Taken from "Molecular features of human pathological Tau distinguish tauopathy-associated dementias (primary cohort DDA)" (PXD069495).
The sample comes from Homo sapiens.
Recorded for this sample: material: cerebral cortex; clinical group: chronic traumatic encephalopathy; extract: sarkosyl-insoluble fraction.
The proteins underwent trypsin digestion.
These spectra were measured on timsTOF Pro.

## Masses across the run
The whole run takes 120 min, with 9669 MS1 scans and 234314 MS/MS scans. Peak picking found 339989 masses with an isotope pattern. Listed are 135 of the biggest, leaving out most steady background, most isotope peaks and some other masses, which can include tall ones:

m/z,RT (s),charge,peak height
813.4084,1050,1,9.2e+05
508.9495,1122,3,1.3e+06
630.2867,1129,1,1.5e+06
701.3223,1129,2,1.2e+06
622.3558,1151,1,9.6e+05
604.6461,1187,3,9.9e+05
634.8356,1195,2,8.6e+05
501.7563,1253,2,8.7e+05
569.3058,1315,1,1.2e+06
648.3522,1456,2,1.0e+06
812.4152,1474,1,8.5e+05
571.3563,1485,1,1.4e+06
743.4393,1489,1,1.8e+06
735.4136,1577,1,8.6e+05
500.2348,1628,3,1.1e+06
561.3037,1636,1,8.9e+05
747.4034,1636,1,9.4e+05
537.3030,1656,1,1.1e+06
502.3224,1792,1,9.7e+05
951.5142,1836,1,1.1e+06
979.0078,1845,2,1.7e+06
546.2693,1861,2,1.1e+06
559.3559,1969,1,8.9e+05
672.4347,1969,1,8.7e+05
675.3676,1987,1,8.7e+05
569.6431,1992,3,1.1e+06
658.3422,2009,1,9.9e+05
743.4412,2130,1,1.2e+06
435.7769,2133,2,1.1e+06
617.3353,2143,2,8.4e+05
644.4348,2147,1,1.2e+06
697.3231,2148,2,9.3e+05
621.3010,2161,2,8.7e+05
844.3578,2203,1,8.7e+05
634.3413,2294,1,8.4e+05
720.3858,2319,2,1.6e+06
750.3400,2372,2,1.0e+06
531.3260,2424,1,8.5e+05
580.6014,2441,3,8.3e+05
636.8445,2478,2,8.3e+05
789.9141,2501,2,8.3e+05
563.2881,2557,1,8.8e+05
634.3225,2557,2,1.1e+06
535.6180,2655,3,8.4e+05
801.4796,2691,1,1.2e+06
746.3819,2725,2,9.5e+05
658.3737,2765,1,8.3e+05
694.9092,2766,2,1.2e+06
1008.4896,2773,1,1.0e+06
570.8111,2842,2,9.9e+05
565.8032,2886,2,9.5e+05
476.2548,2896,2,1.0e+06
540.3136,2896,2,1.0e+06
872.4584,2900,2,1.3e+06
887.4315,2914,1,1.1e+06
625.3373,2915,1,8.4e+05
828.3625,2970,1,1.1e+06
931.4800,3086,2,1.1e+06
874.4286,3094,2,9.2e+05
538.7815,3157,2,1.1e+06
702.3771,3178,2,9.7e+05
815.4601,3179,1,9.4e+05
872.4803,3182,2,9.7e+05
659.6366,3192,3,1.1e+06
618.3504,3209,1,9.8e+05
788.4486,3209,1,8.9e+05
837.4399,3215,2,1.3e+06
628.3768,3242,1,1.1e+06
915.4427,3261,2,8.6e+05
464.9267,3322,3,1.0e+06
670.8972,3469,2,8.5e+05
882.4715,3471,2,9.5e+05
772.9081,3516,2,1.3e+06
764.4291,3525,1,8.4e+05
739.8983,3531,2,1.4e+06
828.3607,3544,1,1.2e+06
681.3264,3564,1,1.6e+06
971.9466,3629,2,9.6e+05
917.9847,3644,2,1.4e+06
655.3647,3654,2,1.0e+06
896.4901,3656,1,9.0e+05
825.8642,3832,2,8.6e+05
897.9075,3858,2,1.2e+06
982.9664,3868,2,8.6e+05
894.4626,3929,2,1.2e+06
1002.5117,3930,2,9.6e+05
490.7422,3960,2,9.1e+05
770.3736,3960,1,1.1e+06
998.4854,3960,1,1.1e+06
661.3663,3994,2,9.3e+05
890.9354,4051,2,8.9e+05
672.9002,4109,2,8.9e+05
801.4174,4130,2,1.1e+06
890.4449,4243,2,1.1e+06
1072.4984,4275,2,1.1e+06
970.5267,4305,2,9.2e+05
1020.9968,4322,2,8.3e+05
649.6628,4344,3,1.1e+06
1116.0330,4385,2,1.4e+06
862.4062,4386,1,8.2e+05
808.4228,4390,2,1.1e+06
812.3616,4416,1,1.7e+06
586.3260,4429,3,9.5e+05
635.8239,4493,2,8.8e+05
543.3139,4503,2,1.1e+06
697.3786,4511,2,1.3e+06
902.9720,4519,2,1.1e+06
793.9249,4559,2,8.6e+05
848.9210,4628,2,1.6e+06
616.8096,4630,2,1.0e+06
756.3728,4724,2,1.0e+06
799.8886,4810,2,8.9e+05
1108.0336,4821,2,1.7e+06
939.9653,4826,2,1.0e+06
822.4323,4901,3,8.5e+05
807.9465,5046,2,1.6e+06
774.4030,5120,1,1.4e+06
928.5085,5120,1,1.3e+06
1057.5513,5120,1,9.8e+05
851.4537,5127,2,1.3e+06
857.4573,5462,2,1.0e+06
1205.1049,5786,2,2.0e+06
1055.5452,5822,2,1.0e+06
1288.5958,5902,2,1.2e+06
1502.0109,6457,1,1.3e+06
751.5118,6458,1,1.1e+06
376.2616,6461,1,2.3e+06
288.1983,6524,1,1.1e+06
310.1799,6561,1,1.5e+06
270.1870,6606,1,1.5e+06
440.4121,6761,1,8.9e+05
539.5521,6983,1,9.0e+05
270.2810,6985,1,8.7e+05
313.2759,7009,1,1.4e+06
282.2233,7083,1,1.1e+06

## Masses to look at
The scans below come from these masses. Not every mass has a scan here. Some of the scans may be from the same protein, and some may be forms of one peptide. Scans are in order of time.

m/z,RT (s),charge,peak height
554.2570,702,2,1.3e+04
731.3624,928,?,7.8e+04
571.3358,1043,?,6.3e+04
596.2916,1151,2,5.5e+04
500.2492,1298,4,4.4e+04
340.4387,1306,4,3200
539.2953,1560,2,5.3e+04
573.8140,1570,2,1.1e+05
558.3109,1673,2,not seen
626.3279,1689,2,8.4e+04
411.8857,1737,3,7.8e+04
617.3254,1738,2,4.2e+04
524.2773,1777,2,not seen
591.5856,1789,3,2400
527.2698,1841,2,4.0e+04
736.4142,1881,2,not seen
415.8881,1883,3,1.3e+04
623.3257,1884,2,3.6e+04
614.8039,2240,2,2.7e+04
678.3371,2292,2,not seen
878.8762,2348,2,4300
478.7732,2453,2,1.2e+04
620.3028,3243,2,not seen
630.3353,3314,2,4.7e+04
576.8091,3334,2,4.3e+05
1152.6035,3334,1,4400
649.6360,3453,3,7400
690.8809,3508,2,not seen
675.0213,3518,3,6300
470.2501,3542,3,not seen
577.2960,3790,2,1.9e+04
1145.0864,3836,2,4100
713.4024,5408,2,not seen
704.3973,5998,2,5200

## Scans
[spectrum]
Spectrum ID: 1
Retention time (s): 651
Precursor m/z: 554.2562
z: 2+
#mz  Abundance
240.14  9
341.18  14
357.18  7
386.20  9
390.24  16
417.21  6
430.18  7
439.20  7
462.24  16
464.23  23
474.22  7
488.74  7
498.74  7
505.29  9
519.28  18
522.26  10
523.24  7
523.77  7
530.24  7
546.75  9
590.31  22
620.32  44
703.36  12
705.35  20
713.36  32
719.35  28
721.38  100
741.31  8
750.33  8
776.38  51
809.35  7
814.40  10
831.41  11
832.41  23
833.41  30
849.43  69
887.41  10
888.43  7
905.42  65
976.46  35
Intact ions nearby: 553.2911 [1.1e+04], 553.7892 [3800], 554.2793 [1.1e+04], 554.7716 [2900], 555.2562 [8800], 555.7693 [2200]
Peptide: MAEGEAEGSVK 0.99
Protein: Optineurin (OPTN, Q96CV9)
Fragment annotation: {"390.24": "y4", "519.28": "y5", "590.31": "y6", "719.35": "y7", "776.38": "y8", "905.42": "y9", "976.46": "y10", "488.74": "y10++", "887.41": "y9-H2O"}
Likely interfering peptide: GTVQTGVDTTK, 2+, precursor 553.79. Ions: b4 386.20, y4 464.23, y6 620.32, y7 721.38, y8 849.43

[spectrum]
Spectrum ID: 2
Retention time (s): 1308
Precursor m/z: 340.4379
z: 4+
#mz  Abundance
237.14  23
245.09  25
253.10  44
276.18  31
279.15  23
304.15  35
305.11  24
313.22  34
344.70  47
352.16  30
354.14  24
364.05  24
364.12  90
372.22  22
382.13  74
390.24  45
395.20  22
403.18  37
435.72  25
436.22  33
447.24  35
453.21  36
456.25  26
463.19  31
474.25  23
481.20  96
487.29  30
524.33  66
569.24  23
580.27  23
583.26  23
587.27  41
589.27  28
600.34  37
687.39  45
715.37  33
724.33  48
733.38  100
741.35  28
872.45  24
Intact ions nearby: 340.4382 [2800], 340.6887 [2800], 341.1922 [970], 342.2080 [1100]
Peptide: IYIVHDEVKDK 0.40
Protein: Proteasome subunit alpha type-3 (PSMA3, P25788), if the peptide is right
Fragment annotation: {"733.38": "y6", "390.24": "b3", "435.72": "b7++", "372.22": "y3-H2O", "600.34": "y5-H2O", "715.37": "y6-H2O"}

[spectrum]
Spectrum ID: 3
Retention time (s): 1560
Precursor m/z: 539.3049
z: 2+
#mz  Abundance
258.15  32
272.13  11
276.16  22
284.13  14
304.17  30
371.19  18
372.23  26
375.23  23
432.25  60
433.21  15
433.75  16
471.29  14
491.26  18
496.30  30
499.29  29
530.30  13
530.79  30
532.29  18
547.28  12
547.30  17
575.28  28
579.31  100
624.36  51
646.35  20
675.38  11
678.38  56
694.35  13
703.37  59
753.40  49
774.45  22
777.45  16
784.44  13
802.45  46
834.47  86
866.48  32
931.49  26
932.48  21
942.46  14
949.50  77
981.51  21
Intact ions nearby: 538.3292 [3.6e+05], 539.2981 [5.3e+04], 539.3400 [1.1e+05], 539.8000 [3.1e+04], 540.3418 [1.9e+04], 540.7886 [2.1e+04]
Peptide: KDGVVFGVEK 0.99
Protein: Proteasome subunit alpha type-3 (PSMA3, P25788)
Fragment annotation: {"276.16": "y2", "432.25": "y4", "579.31": "y5", "678.38": "y6", "777.45": "y7", "834.47": "y8", "949.50": "y9", "499.29": "b5", "646.35": "b6", "703.37": "b7", "802.45": "b8", "931.49": "b9", "258.15": "y2-H2O", "932.48": "y9-NH3", "284.13": "b3-NH3", "784.44": "b8-H2O", "471.29": "a5", "675.38": "a7", "774.45": "a8", "530.30": "precursor-H2O++", "530.79": "precursor-NH3++", "272.13": "int(DGV)", "304.17": "int(VFG)", "371.19": "int(DGVV)", "433.21": "int(FGVE)"}

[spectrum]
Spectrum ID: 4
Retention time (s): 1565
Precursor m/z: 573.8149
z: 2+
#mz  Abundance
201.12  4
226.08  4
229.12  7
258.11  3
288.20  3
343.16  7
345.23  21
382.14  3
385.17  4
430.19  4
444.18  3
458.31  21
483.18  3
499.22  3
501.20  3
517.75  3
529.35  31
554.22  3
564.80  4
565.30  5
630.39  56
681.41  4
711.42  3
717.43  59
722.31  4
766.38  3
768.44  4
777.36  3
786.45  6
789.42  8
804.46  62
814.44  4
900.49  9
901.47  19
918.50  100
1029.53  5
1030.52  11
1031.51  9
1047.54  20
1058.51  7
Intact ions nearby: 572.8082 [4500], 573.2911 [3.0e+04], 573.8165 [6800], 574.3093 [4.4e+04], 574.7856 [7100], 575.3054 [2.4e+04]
Peptide: VENSSTAIGIR 0.99
Protein: Proteasome subunit alpha type-3 (PSMA3, P25788)
Fragment annotation: {"288.20": "y2", "345.23": "y3", "458.31": "y4", "529.35": "y5", "630.39": "y6", "717.43": "y7", "804.46": "y8", "918.50": "y9", "1047.54": "y10", "229.12": "b2", "343.16": "b3", "430.19": "b4", "786.45": "y8-H2O", "900.49": "y9-H2O", "901.47": "y9-NH3", "1029.53": "y10-H2O", "1030.52": "y10-NH3", "499.22": "b5-H2O", "201.12": "a2", "564.80": "precursor-H2O++", "565.30": "precursor-NH3++"}

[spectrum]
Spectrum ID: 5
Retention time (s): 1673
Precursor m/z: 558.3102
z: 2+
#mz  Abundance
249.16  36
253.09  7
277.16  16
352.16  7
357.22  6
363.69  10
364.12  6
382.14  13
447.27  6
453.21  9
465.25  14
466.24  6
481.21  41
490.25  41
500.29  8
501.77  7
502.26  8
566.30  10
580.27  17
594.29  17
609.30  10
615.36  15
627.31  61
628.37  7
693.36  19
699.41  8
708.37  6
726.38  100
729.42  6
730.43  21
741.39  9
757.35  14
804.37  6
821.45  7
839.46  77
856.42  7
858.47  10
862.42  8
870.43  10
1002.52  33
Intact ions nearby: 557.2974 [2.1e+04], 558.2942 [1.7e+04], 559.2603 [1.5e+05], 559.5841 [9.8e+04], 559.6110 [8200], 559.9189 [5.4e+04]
Peptide: IYIVHDEVK 0.99
Protein: Proteasome subunit alpha type-3 (PSMA3, P25788)
Fragment annotation: {"490.25": "y4", "627.31": "y5", "726.38": "y6", "363.69": "y6++", "839.46": "y7", "1002.52": "y8", "501.77": "y8++", "277.16": "b2", "741.39": "b6", "870.43": "b7", "357.22": "y3-H2O", "609.30": "y5-H2O", "708.37": "y6-H2O", "821.45": "y7-H2O", "249.16": "a2", "253.09": "int(HD)", "352.16": "int(VHD)", "465.25": "int(IVHD)", "481.21": "int(VHDE)"}

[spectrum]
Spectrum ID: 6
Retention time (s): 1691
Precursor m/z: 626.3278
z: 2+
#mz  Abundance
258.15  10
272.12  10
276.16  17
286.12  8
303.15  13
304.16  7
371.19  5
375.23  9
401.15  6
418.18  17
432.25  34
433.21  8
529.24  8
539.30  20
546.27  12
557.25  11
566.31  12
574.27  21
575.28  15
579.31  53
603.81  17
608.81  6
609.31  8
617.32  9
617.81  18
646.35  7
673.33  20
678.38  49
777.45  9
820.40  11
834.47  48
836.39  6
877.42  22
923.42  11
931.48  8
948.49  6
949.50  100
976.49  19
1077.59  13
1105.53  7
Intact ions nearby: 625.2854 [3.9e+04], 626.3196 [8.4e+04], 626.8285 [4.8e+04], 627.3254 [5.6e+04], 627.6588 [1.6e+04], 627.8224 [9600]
Compared with scan 3, the neutral mass is about 174.05 Da heavier. Recurring here: scan 3's y2, y4, y5, y6, y7, y8 and y9. Moved by the same mass: that scan's b5 to 673.33 (b6 here), b6 to 820.40 (b7 here), b7 to 877.42 (b8 here), b8 to 976.49 (b9 here), b9 to 1105.53 (b10 here).
Peptide: C[Propionamide]KDGVVFGVEK 0.99
Protein: Proteasome subunit alpha type-3 (PSMA3, P25788)
Fragment annotation: {"276.16": "y2", "375.23": "y3", "432.25": "y4", "579.31": "y5", "678.38": "y6", "777.45": "y7", "834.47": "y8", "949.50": "y9", "1077.59": "y10", "539.30": "y10++", "303.15": "b2", "418.18": "b3", "574.27": "b5", "673.33": "b6", "820.40": "b7", "877.42": "b8", "976.49": "b9", "1105.53": "b10", "258.15": "y2-H2O", "931.48": "y9-H2O", "286.12": "b2-NH3", "401.15": "b3-NH3", "546.27": "a5", "948.49": "a9", "617.32": "precursor-H2O++", "617.81": "precursor-NH3++", "272.12": "int(DGV)", "371.19": "int(DGVV)", "433.21": "int(FGVE)"}

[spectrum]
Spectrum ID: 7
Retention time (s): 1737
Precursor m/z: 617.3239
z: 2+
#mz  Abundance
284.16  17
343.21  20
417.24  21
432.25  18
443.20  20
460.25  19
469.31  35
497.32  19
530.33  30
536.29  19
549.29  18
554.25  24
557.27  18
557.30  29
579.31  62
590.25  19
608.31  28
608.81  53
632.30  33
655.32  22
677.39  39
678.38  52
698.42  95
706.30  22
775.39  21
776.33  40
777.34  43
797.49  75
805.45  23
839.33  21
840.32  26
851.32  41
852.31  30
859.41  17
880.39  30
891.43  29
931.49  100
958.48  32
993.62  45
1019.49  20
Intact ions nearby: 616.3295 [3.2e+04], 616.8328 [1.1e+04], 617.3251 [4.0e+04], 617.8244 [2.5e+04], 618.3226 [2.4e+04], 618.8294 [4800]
Against scan 6, the neutral mass is about 18.01 Da lighter. Recurring here: scan 6's y4, y5 and y6. Shifted by that mass: scan 6's b6 to 655.32, b8 to 859.41, b9 to 958.48, y9 to 931.49.
Peptide: C[Propionamide]KD[Dehydrated]GVVFGVEK 0.85
Protein: Proteasome subunit alpha type-3 (PSMA3, P25788)
Fragment annotation: {"432.25": "y4", "579.31": "y5", "678.38": "y6", "931.49": "y9", "655.32": "b6", "859.41": "b8", "958.48": "b9", "608.31": "precursor-H2O++", "608.81": "precursor-NH3++"}

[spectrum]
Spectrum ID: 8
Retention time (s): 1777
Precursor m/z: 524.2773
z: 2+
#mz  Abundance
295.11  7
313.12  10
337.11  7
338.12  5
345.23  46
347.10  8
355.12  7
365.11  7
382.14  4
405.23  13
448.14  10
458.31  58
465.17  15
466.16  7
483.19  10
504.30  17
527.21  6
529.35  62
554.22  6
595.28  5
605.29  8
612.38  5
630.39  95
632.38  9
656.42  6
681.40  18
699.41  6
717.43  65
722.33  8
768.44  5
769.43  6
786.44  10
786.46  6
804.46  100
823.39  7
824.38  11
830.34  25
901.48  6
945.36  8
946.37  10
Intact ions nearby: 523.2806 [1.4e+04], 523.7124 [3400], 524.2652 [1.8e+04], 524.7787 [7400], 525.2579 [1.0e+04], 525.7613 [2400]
Relative to scan 4, this peptide measures about 99.08 Da lighter. The peaks in common include that scan's y3, y4, y5, y6, y7 and y8.
Peptide: ENSSTAIGIR 0.99
Protein: Proteasome subunit alpha type-3 (PSMA3, P25788)
Fragment annotation: {"345.23": "y3", "458.31": "y4", "529.35": "y5", "630.39": "y6", "717.43": "y7", "804.46": "y8", "612.38": "y6-H2O", "786.44": "y8-H2O", "901.48": "y9-NH3", "313.12": "b3-H2O"}

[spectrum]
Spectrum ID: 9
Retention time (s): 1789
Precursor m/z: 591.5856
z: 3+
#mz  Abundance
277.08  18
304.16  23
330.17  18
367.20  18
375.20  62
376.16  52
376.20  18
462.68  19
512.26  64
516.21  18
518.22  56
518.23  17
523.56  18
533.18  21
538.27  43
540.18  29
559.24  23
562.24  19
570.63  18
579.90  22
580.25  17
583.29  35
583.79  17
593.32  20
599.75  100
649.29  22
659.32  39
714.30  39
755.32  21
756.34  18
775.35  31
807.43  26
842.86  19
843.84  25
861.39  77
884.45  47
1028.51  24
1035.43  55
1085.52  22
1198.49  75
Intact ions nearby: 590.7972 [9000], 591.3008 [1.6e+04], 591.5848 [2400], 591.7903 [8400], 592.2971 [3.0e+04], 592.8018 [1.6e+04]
Peptide: AQM[Oxidation]EVYC[Propionamide]SDFHAER 0.99
Protein: Optineurin (OPTN, Q96CV9)
Fragment annotation: {"304.16": "y2", "375.20": "y3", "512.26": "y4", "659.32": "y5", "330.17": "y5++", "861.39": "y7", "1035.43": "y8", "518.22": "y8++", "1198.49": "y9", "599.75": "y9++", "649.29": "y10++", "756.34": "y6-H2O", "277.08": "int(M[Oxidation]E)", "376.16": "int(M[Oxidation]EV)", "540.18": "int(YC[Propionamide]SD)"}

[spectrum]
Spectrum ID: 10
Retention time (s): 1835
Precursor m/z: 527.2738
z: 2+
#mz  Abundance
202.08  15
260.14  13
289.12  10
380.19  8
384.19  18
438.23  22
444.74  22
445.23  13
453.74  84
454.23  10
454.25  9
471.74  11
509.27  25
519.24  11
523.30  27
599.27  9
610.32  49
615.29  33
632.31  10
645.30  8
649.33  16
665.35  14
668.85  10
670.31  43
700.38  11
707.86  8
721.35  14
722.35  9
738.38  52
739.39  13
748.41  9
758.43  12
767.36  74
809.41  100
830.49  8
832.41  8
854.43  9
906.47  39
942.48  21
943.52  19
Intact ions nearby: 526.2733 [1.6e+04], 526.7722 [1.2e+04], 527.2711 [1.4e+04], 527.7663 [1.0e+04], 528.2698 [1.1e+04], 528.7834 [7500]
Peptide: FPAQTASGFK 0.99
Protein: BAR/IMD domain-containing adapter protein 2 (BAIAP2, Q9UQB8)
Fragment annotation: {"438.23": "y4", "509.27": "y5", "610.32": "y6", "738.38": "y7", "809.41": "y8", "906.47": "y9", "453.74": "y9++", "721.35": "y7-NH3", "444.74": "y9-H2O++", "445.23": "y9-NH3++", "599.27": "b6-NH3"}

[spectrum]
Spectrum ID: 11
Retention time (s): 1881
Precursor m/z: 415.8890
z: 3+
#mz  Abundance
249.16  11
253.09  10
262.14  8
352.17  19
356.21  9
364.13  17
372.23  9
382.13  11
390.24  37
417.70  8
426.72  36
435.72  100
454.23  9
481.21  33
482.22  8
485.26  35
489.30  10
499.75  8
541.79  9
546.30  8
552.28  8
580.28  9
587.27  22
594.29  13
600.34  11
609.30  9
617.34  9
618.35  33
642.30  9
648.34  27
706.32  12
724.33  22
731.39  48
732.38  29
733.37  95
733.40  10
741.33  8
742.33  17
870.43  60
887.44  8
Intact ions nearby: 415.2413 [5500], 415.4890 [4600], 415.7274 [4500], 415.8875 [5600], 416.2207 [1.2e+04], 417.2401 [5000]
Peptide: YIVHDEVKDK 0.99
Protein: Proteasome subunit alpha type-3 (PSMA3, P25788)
Fragment annotation: {"262.14": "y2", "390.24": "y3", "489.30": "y4", "618.35": "y5", "733.37": "y6", "870.43": "y7", "435.72": "y7++", "485.26": "y8++", "541.79": "y9++", "372.23": "y3-H2O", "600.34": "y5-H2O", "426.72": "y7-H2O++", "249.16": "a2", "253.09": "int(HD)", "364.13": "int(HDE-H2O)", "382.13": "int(HDE)", "481.21": "int(VHDE)"}

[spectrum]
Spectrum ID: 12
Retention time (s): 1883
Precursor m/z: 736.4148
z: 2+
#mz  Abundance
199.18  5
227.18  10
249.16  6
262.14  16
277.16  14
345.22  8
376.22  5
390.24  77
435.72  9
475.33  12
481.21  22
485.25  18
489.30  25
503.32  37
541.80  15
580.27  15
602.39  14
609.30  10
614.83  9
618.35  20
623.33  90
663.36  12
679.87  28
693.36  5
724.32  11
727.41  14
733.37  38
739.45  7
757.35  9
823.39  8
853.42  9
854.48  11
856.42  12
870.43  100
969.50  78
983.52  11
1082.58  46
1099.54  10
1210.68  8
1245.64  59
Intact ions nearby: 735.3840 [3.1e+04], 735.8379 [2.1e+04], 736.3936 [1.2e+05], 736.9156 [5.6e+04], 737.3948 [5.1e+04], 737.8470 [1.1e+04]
Compared with scan 11, this peptide measures about 226.17 Da heavier. Recurring here: scan 11's y2, y4, y5, y6, y7, y7++ and y8++.
Peptide: IIYIVHDEVKDK 0.99
Protein: Proteasome subunit alpha type-3 (PSMA3, P25788)
Fragment annotation: {"262.14": "y2", "489.30": "y4", "618.35": "y5", "733.37": "y6", "870.43": "y7", "435.72": "y7++", "969.50": "y8", "485.25": "y8++", "1245.64": "y10", "623.33": "y10++", "679.87": "y11++", "227.18": "b2", "390.24": "b3", "503.32": "b4", "602.39": "b5", "739.45": "b6", "854.48": "b7", "983.52": "b8", "1082.58": "b9", "541.80": "b9++", "1210.68": "b10", "663.36": "b11++", "199.18": "a2", "475.33": "a4", "727.41": "precursor-H2O++", "249.16": "int(IY-CO)", "277.16": "int(IY)", "376.22": "int(YIV)", "481.21": "int(VHDE)"}

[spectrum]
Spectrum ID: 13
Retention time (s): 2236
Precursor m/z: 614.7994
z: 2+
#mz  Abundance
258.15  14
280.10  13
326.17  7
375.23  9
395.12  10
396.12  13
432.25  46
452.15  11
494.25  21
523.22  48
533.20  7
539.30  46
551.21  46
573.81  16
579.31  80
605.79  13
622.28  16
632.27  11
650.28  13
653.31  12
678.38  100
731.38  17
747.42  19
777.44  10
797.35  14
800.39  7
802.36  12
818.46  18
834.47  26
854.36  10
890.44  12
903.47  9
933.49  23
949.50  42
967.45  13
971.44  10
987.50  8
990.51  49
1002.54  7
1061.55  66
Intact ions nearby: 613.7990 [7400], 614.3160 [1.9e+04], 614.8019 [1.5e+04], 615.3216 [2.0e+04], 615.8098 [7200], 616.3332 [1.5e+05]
Relative to scan 6, this peptide measures about 23.06 Da lighter. Shared peaks include scan 6's y4, y5, y6, y7, y8, y9 and y10++. Moved by the same mass: scan 6's b2 to 280.10, b3 to 395.12, b5 to 551.21, b6 to 650.28, b7 to 797.35.
Peptide: C[Trioxidation]KDGVVFGVEK 0.90
Protein: Proteasome subunit alpha type-3 (PSMA3, P25788)
Fragment annotation: {"432.25": "y4", "579.31": "y5", "678.38": "y6", "777.44": "y7", "834.47": "y8", "949.50": "y9", "539.30": "y10++", "280.10": "b2", "395.12": "b3", "452.15": "b4", "551.21": "b5", "650.28": "b6", "797.35": "b7", "854.36": "b8", "258.15": "y2-H2O", "533.20": "b5-H2O", "632.27": "b6-H2O", "523.22": "a5", "622.28": "a6", "605.79": "precursor-H2O++"}

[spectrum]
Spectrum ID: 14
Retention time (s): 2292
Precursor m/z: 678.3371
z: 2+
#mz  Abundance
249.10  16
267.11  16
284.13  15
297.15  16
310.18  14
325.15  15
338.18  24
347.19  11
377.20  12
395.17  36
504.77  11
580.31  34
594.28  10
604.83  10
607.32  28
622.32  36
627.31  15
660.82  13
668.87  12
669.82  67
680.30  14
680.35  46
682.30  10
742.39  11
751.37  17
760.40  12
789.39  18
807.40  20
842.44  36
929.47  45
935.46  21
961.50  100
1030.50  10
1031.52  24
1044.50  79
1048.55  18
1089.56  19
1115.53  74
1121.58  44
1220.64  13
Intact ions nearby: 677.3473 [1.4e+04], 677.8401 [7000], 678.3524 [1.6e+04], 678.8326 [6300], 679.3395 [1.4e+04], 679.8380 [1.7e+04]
Peptide: [Acetyl]-SHQPLSC[Propionamide]LTEK 0.90
Protein: Optineurin (OPTN, Q96CV9)
Fragment annotation: {"377.20": "y3", "751.37": "y6", "961.50": "y8", "1089.56": "y9", "267.11": "b2", "395.17": "b3", "249.10": "b2-H2O", "669.82": "precursor-NH3++"}

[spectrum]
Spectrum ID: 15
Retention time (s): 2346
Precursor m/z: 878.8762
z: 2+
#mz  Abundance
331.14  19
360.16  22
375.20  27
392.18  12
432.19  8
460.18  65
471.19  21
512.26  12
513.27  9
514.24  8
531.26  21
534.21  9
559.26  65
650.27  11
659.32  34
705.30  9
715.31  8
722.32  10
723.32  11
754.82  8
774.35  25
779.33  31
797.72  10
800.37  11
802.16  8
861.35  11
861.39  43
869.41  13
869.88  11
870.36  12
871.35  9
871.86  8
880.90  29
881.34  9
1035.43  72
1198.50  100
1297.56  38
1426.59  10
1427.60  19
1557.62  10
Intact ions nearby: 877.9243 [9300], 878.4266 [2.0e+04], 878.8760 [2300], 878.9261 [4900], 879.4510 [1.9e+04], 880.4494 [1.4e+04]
Relative to scan 9, the neutral mass is about 16.00 Da lighter. Recurring here: that scan's y3, y4, y5, y7, y8 and y9.
Peptide: AQMEVYC[Propionamide]SDFHAER 0.99
Protein: Optineurin (OPTN, Q96CV9)
Fragment annotation: {"375.20": "y3", "512.26": "y4", "659.32": "y5", "774.35": "y6", "861.39": "y7", "1035.43": "y8", "1198.50": "y9", "1297.56": "y10", "1426.59": "y11", "1557.62": "y12", "779.33": "y12++", "331.14": "b3", "460.18": "b4", "559.26": "b5", "722.32": "b6", "705.30": "b6-NH3", "432.19": "a4", "869.88": "precursor-H2O++", "870.36": "precursor-NH3++", "360.16": "int(MEV)", "392.18": "int(EVY)"}

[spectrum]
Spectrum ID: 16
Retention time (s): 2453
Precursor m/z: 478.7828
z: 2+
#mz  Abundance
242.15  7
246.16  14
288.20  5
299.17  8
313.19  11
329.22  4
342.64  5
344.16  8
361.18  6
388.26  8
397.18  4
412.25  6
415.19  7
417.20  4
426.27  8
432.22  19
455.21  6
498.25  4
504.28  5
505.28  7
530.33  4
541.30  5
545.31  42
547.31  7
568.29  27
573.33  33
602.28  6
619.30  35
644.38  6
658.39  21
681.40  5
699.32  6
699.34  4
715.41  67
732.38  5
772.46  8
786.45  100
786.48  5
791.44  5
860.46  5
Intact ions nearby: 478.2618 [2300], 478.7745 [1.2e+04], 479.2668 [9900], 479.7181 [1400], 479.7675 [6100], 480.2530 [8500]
Peptide: AVAGLLADAR 0.99
Protein: Proteasome subunit alpha type-3 (PSMA3, P25788)
Fragment annotation: {"246.16": "y2", "361.18": "y3", "432.22": "y4", "545.31": "y5", "658.39": "y6", "715.41": "y7", "786.45": "y8", "242.15": "b3", "299.17": "b4", "412.25": "b5", "344.16": "y3-NH3", "415.19": "y4-NH3"}

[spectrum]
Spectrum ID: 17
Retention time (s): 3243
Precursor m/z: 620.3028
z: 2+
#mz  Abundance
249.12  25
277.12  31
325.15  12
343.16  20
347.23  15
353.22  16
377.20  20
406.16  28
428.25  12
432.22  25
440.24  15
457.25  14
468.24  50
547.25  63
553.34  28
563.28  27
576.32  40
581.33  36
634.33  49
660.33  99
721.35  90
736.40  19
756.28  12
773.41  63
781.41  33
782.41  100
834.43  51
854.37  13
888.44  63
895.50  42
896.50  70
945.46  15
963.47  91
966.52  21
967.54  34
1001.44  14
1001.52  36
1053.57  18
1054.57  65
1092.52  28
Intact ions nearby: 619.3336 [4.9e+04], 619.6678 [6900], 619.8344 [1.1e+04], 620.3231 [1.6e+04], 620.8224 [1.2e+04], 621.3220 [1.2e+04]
Peptide: FEELSAWTEK 0.99
Protein: Optineurin (OPTN, Q96CV9)
Fragment annotation: {"377.20": "y3", "563.28": "y4", "721.35": "y6", "834.43": "y7", "963.47": "y8", "1092.52": "y9", "277.12": "b2", "406.16": "b3", "945.46": "y8-H2O", "249.12": "a2"}

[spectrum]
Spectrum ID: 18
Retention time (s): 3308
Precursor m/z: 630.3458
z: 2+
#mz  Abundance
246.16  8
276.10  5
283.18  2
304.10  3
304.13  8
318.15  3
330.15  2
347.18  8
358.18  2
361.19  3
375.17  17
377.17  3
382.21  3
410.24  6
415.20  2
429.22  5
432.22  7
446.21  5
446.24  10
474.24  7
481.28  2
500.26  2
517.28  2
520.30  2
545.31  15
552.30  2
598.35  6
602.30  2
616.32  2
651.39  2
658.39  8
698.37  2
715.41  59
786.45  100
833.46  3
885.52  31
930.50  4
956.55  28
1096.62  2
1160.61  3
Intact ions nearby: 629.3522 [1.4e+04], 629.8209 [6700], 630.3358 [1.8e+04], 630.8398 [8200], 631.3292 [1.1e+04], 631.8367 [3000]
Relative to scan 16, this peptide measures about 303.13 Da heavier. Shared peaks include that scan's y2, y3, y4, y5, y6, y7 and y8. Shifted by that mass: scan 16's b4 to 602.30 (b7 here).
Peptide: VGM[Oxidation]AVAGLLADAR 0.99
Protein: Proteasome subunit alpha type-3 (PSMA3, P25788)
Fragment annotation: {"246.16": "y2", "361.19": "y3", "432.22": "y4", "545.31": "y5", "658.39": "y6", "715.41": "y7", "786.45": "y8", "885.52": "y9", "956.55": "y10", "552.30": "y11++", "1160.61": "y12", "304.13": "b3", "375.17": "b4", "474.24": "b5", "602.30": "b7", "415.20": "y4-NH3", "698.37": "y7-NH3", "481.28": "b6-CH4SO", "651.39": "b8-CH4SO", "347.18": "a4", "446.24": "a5", "598.35": "precursor-CH4SO++", "276.10": "int(GM[Oxidation]A)", "318.15": "int(M[Oxidation]AV)"}

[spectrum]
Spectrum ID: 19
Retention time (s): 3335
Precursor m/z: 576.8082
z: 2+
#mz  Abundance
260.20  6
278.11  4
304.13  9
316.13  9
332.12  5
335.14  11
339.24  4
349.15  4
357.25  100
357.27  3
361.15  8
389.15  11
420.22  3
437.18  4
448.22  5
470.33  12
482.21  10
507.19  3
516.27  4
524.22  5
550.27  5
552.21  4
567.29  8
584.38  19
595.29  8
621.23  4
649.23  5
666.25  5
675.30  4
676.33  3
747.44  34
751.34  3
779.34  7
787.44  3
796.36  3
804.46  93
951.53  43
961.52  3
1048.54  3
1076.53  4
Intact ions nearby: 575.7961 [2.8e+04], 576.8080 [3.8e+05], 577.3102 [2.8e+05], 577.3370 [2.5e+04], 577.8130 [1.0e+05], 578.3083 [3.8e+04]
Peptide: SNFGYNIPLK 0.99
Protein: Proteasome subunit alpha type-3 (PSMA3, P25788)
Fragment annotation: {"260.20": "y2", "357.25": "y3", "470.33": "y4", "584.38": "y5", "747.44": "y6", "804.46": "y7", "951.53": "y8", "349.15": "b3", "796.36": "b7", "339.24": "y3-H2O", "787.44": "y7-NH3", "1048.54": "y9-NH3", "332.12": "b3-NH3", "389.15": "b4-NH3", "552.21": "b5-NH3", "666.25": "b6-NH3", "779.34": "b7-NH3", "278.11": "int(YN)", "335.14": "int(GYN)", "448.22": "int(GYNI)", "482.21": "int(NFGY)"}

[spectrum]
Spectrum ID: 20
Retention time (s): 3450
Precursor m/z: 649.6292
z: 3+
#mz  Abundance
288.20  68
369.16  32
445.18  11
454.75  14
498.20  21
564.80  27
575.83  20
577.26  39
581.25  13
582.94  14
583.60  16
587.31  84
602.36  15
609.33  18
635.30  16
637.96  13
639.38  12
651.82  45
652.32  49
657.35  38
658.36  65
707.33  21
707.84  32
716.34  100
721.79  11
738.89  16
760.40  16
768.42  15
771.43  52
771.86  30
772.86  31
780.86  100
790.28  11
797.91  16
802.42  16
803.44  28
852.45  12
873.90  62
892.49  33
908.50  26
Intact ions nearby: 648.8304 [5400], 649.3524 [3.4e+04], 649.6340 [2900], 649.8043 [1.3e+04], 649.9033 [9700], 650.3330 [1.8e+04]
Peptide: EAWEEC[Propionamide]GYHLAPSDLR 0.99
Protein: Uridine diphosphate glucose pyrophosphatase NUDT14 (NUDT14, O95848)
Fragment annotation: {"288.20": "y2", "587.31": "y5", "658.36": "y6", "771.43": "y7", "908.50": "y8", "454.75": "y8++", "564.80": "y10++", "651.82": "y11++", "716.34": "y12++", "780.86": "y13++", "873.90": "y14++", "582.94": "y14+++", "707.33": "y12-H2O++", "707.84": "y12-NH3++", "771.86": "y13-H2O++", "369.16": "b3-H2O", "498.20": "b4-H2O", "445.18": "int(WEE)", "652.32": "y11++ 13C"}

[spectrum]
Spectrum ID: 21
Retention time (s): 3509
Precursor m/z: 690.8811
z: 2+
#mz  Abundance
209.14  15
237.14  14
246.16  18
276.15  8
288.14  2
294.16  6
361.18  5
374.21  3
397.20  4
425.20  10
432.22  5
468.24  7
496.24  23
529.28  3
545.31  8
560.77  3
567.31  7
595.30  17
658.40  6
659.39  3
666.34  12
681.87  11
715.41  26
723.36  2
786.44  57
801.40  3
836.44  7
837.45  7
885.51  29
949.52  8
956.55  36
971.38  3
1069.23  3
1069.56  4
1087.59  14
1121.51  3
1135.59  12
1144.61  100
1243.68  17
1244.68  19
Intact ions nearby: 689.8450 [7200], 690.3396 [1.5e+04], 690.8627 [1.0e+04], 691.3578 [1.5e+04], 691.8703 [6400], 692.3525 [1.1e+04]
Compared with scan 16, this peptide measures about 424.20 Da heavier. Shared peaks include scan 16's y2, y3, y4, y5, y6, y7 and y8. Moved by the same mass: that scan's b3 to 666.34 (b7 here), b4 to 723.36 (b8 here), b5 to 836.44 (b9 here).
Peptide: HVGMAVAGLLADAR 0.99
Protein: Proteasome subunit alpha type-3 (PSMA3, P25788)
Fragment annotation: {"246.16": "y2", "361.18": "y3", "432.22": "y4", "545.31": "y5", "658.40": "y6", "715.41": "y7", "786.44": "y8", "885.51": "y9", "956.55": "y10", "1087.59": "y11", "1144.61": "y12", "1243.68": "y13", "237.14": "b2", "294.16": "b3", "425.20": "b4", "496.24": "b5", "595.30": "b6", "666.34": "b7", "723.36": "b8", "836.44": "b9", "949.52": "b10", "1135.59": "b12", "1069.56": "y11-H2O", "276.15": "b3-H2O", "209.14": "a2", "397.20": "a4", "468.24": "a5", "567.31": "a6", "681.87": "precursor-H2O++", "288.14": "int(VGM)", "1244.68": "y13 13C"}

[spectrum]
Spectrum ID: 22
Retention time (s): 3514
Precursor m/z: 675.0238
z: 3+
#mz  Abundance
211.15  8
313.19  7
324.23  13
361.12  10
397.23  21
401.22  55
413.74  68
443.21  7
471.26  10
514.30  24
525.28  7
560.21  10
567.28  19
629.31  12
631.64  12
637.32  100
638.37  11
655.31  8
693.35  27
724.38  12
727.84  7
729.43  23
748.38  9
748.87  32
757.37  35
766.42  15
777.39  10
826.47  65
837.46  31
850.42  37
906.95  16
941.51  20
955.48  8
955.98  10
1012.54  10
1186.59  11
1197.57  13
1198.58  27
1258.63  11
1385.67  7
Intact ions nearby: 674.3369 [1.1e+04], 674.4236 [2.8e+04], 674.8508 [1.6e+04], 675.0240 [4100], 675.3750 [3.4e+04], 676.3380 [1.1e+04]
Peptide: LPLWQQAC[Propionamide]ADPSKIPER 0.99
Protein: BAR/IMD domain-containing adapter protein 2 (BAIAP2, Q9UQB8)
Fragment annotation: {"401.22": "y3", "514.30": "y4", "729.43": "y6", "826.47": "y7", "413.74": "y7++", "941.51": "y8", "471.26": "y8++", "1012.54": "y9", "1186.59": "y10", "629.31": "y11++", "1385.67": "y12", "693.35": "y12++", "757.37": "y13++", "850.42": "y14++", "567.28": "y14+++", "906.95": "y15++", "955.48": "y16++", "637.32": "y16+++", "211.15": "b2", "324.23": "b3", "638.37": "b5", "766.42": "b6", "837.46": "b7", "1197.57": "b10", "313.19": "y5-NH3++", "748.38": "y13-H2O++", "748.87": "y13-NH3++", "361.12": "int(C[Propionamide]AD)", "397.23": "int(PLW)", "525.28": "int(PLWQ)", "724.38": "int(PLWQQA)", "955.98": "y16++ 13C"}

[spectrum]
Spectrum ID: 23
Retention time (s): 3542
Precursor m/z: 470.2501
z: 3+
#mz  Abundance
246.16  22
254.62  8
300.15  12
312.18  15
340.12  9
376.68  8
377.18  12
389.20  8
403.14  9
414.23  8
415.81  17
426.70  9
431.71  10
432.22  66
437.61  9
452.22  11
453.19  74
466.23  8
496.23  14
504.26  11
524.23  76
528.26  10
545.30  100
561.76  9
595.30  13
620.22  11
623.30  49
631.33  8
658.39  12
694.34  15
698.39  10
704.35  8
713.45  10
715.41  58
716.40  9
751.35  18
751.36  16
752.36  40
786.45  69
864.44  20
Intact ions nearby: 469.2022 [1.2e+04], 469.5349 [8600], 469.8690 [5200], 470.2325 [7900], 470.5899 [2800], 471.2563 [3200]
Relative to scan 21, this peptide measures about 27.98 Da heavier. The peaks in common include that scan's y2, y4, y5, y6, y7 and y8. Moved by the same mass: scan 21's b5 to 524.23, b6 to 623.30.
Peptide: [Formyl]-HVGMAVAGLLADAR 0.75
Protein: Proteasome subunit alpha type-3 (PSMA3, P25788), if the peptide is right
Fragment annotation: {"246.16": "y2", "432.22": "y4", "545.30": "y5", "658.39": "y6", "715.41": "y7", "786.45": "y8", "453.19": "b4", "524.23": "b5", "623.30": "b6", "694.34": "b7", "751.36": "b8", "864.44": "b9", "698.39": "y7-NH3", "496.23": "a5", "595.30": "a6", "300.15": "int(LAD)"}

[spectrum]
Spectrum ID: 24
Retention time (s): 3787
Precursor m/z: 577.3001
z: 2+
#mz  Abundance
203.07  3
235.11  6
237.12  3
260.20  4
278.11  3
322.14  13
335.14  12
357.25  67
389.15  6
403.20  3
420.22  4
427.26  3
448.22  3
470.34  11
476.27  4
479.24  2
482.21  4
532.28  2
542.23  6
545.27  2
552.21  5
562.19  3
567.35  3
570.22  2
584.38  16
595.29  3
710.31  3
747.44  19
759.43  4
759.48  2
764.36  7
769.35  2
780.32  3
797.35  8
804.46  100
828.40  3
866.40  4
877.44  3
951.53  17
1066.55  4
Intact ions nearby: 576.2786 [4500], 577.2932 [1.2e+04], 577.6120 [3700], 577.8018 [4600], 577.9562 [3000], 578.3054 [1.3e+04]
Compared with scan 19, this peptide measures about 0.98 Da heavier. The peaks in common include scan 19's y2, y3, y4, y5, y6, y7 and y8. Shifted by that mass: that scan's b7 to 797.35.
Peptide: SN[Deamidated]FGYNIPLK 0.99
Protein: Proteasome subunit alpha type-3 (PSMA3, P25788)
Fragment annotation: {"260.20": "y2", "357.25": "y3", "470.34": "y4", "584.38": "y5", "747.44": "y6", "804.46": "y7", "951.53": "y8", "476.27": "y8++", "1066.55": "y9", "203.07": "b2", "570.22": "b5", "797.35": "b7", "567.35": "y5-NH3", "389.15": "b4-H2O", "552.21": "b5-H2O", "780.32": "b7-NH3", "322.14": "a3", "542.23": "a5", "769.35": "a7", "278.11": "int(YN)", "448.22": "int(GYNI)", "482.21": "int(FGYN)"}

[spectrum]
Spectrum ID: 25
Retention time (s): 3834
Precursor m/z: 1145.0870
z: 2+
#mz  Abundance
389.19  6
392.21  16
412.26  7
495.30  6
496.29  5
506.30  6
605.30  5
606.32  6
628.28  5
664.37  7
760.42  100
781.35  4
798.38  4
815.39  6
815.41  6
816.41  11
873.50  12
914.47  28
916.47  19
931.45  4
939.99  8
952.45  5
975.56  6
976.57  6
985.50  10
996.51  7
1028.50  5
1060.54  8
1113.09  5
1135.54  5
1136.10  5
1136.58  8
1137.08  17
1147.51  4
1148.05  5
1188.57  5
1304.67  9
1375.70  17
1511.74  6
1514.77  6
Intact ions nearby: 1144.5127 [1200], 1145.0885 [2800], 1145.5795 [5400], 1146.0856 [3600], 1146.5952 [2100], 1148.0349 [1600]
Peptide: AVQLM[Oxidation]QQVASN[Deamidated]GATLPSALSASK 0.80
Protein: BAR/IMD domain-containing adapter protein 2 (BAIAP2, Q9UQB8), if the peptide is right
Fragment annotation: {"392.21": "y4", "760.42": "y8", "873.50": "y9", "1304.67": "y14", "1375.70": "y15", "412.26": "b4", "815.41": "b7", "914.47": "b8", "985.50": "b9", "798.38": "b7-NH3", "1511.74": "b15-H2O", "1113.09": "precursor-CH4SO++", "1136.10": "precursor-H2O++", "1136.58": "precursor-NH3++", "389.19": "int(QLM[Oxidation])", "1137.08": "precursor-NH3++ 13C"}

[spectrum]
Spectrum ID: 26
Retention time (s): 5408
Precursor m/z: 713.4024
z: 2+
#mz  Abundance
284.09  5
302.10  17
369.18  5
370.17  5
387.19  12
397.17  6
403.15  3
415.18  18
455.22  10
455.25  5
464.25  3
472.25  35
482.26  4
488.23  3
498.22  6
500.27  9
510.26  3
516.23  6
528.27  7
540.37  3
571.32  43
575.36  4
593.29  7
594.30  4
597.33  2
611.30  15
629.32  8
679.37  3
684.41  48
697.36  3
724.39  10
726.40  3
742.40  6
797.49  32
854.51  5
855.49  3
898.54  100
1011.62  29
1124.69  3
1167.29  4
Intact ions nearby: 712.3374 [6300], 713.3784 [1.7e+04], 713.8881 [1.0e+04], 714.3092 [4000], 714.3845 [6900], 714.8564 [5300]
Peptide: EGDLITLLVPEAR 0.99
Protein: BAR/IMD domain-containing adapter protein 2 (BAIAP2, Q9UQB8)
Fragment annotation: {"472.25": "y4", "571.32": "y5", "684.41": "y6", "797.49": "y7", "898.54": "y8", "1011.62": "y9", "302.10": "b3", "415.18": "b4", "528.27": "b5", "629.32": "b6", "742.40": "b7", "855.49": "b8", "455.22": "y4-NH3", "284.09": "b3-H2O", "397.17": "b4-H2O", "510.26": "b5-H2O", "611.30": "b6-H2O", "724.39": "b7-H2O", "387.19": "a4", "500.27": "a5"}

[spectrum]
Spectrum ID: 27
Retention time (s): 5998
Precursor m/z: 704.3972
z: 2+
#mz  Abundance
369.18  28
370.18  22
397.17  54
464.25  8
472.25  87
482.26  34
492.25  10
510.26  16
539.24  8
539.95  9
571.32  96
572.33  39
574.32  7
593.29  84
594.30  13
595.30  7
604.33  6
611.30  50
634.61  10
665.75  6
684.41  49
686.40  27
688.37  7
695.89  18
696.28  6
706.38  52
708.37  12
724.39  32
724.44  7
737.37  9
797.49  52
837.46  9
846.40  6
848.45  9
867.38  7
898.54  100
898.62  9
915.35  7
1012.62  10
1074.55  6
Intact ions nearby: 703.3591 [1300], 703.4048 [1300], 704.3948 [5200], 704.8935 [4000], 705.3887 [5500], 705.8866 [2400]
Compared with scan 26, this peptide measures about 18.01 Da lighter. Recurring here: scan 26's y4, y5, y6, y7 and y8. Shifted by that mass: that scan's b4 to 397.17, b5 to 510.26, b6 to 611.30, b7 to 724.39, b8 to 837.46.
Peptide: [Glu->pyro-Glu]-EGDLITLLVPEAR 0.70
Protein: BAR/IMD domain-containing adapter protein 2 (BAIAP2, Q9UQB8), if the peptide is right
Fragment annotation: {"472.25": "y4", "571.32": "y5", "684.41": "y6", "797.49": "y7", "898.54": "y8", "397.17": "b4", "510.26": "b5", "611.30": "b6", "724.39": "b7", "837.46": "b8", "492.25": "b5-H2O", "593.29": "b6-H2O", "706.38": "b7-H2O", "482.26": "a5"}

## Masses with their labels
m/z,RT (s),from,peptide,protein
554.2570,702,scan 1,MAEGEAEGSVK,OPTN
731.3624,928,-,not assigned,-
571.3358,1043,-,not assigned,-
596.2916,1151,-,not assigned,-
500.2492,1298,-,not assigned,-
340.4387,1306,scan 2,IYIVHDEVKDK (only a guess),"PSMA3, if the peptide is right"
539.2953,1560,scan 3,KDGVVFGVEK,PSMA3
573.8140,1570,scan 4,VENSSTAIGIR,PSMA3
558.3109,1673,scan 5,IYIVHDEVK,PSMA3
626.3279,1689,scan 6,C[Propionamide]KDGVVFGVEK,PSMA3
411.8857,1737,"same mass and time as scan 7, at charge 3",C[Propionamide]KD[Dehydrated]GVVFGVEK,PSMA3
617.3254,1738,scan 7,C[Propionamide]KD[Dehydrated]GVVFGVEK,PSMA3
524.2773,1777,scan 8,ENSSTAIGIR,PSMA3
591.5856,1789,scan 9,AQM[Oxidation]EVYC[Propionamide]SDFHAER,OPTN
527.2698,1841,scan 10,FPAQTASGFK,BAIAP2
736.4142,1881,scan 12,IIYIVHDEVKDK,PSMA3
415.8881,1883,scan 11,YIVHDEVKDK,PSMA3
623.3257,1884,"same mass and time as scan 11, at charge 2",YIVHDEVKDK,PSMA3
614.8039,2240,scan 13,C[Trioxidation]KDGVVFGVEK,PSMA3
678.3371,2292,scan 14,[Acetyl]-SHQPLSC[Propionamide]LTEK,OPTN
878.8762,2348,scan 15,AQMEVYC[Propionamide]SDFHAER,OPTN
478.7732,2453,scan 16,AVAGLLADAR,PSMA3
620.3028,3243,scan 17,FEELSAWTEK,OPTN
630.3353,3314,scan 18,VGM[Oxidation]AVAGLLADAR,PSMA3
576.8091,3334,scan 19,SNFGYNIPLK,PSMA3
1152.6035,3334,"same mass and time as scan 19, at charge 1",SNFGYNIPLK,PSMA3
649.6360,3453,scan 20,EAWEEC[Propionamide]GYHLAPSDLR,NUDT14
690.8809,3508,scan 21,HVGMAVAGLLADAR,PSMA3
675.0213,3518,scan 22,LPLWQQAC[Propionamide]ADPSKIPER,BAIAP2
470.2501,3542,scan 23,[Formyl]-HVGMAVAGLLADAR (uncertain),"PSMA3, if the peptide is right"
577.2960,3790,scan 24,SN[Deamidated]FGYNIPLK,PSMA3
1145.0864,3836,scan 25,AVQLM[Oxidation]QQVASN[Deamidated]GATLPSALSASK (uncertain),"BAIAP2, if the peptide is right"
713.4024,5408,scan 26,EGDLITLLVPEAR,BAIAP2
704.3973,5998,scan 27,[Glu->pyro-Glu]-EGDLITLLVPEAR (uncertain),"BAIAP2, if the peptide is right"

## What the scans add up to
- Scans 1, 9, 14, 15 and 17: 4 peptides of Optineurin (OPTN, Q96CV9). These scans cover residues 2-12, 69-78, 183-193 and 466-479 of its 577 residues.
- Scans 3, 4, 5, 6, 7, 8, 11, 12, 13, 16, 18, 19, 21 and 24: 11 peptides of Proteasome subunit alpha type-3 (PSMA3, P25788). These scans cover residues 31-52, 73-86, 101-110 and 197-208 of its 255 residues. Scans 2 and 23 may belong here too.
- Scans 10, 22 and 26: 3 peptides of BAR/IMD domain-containing adapter protein 2 (BAIAP2, Q9UQB8). These scans cover residues 223-239, 398-410 and 478-487 of its 552 residues. Scans 25 and 27 may belong here too.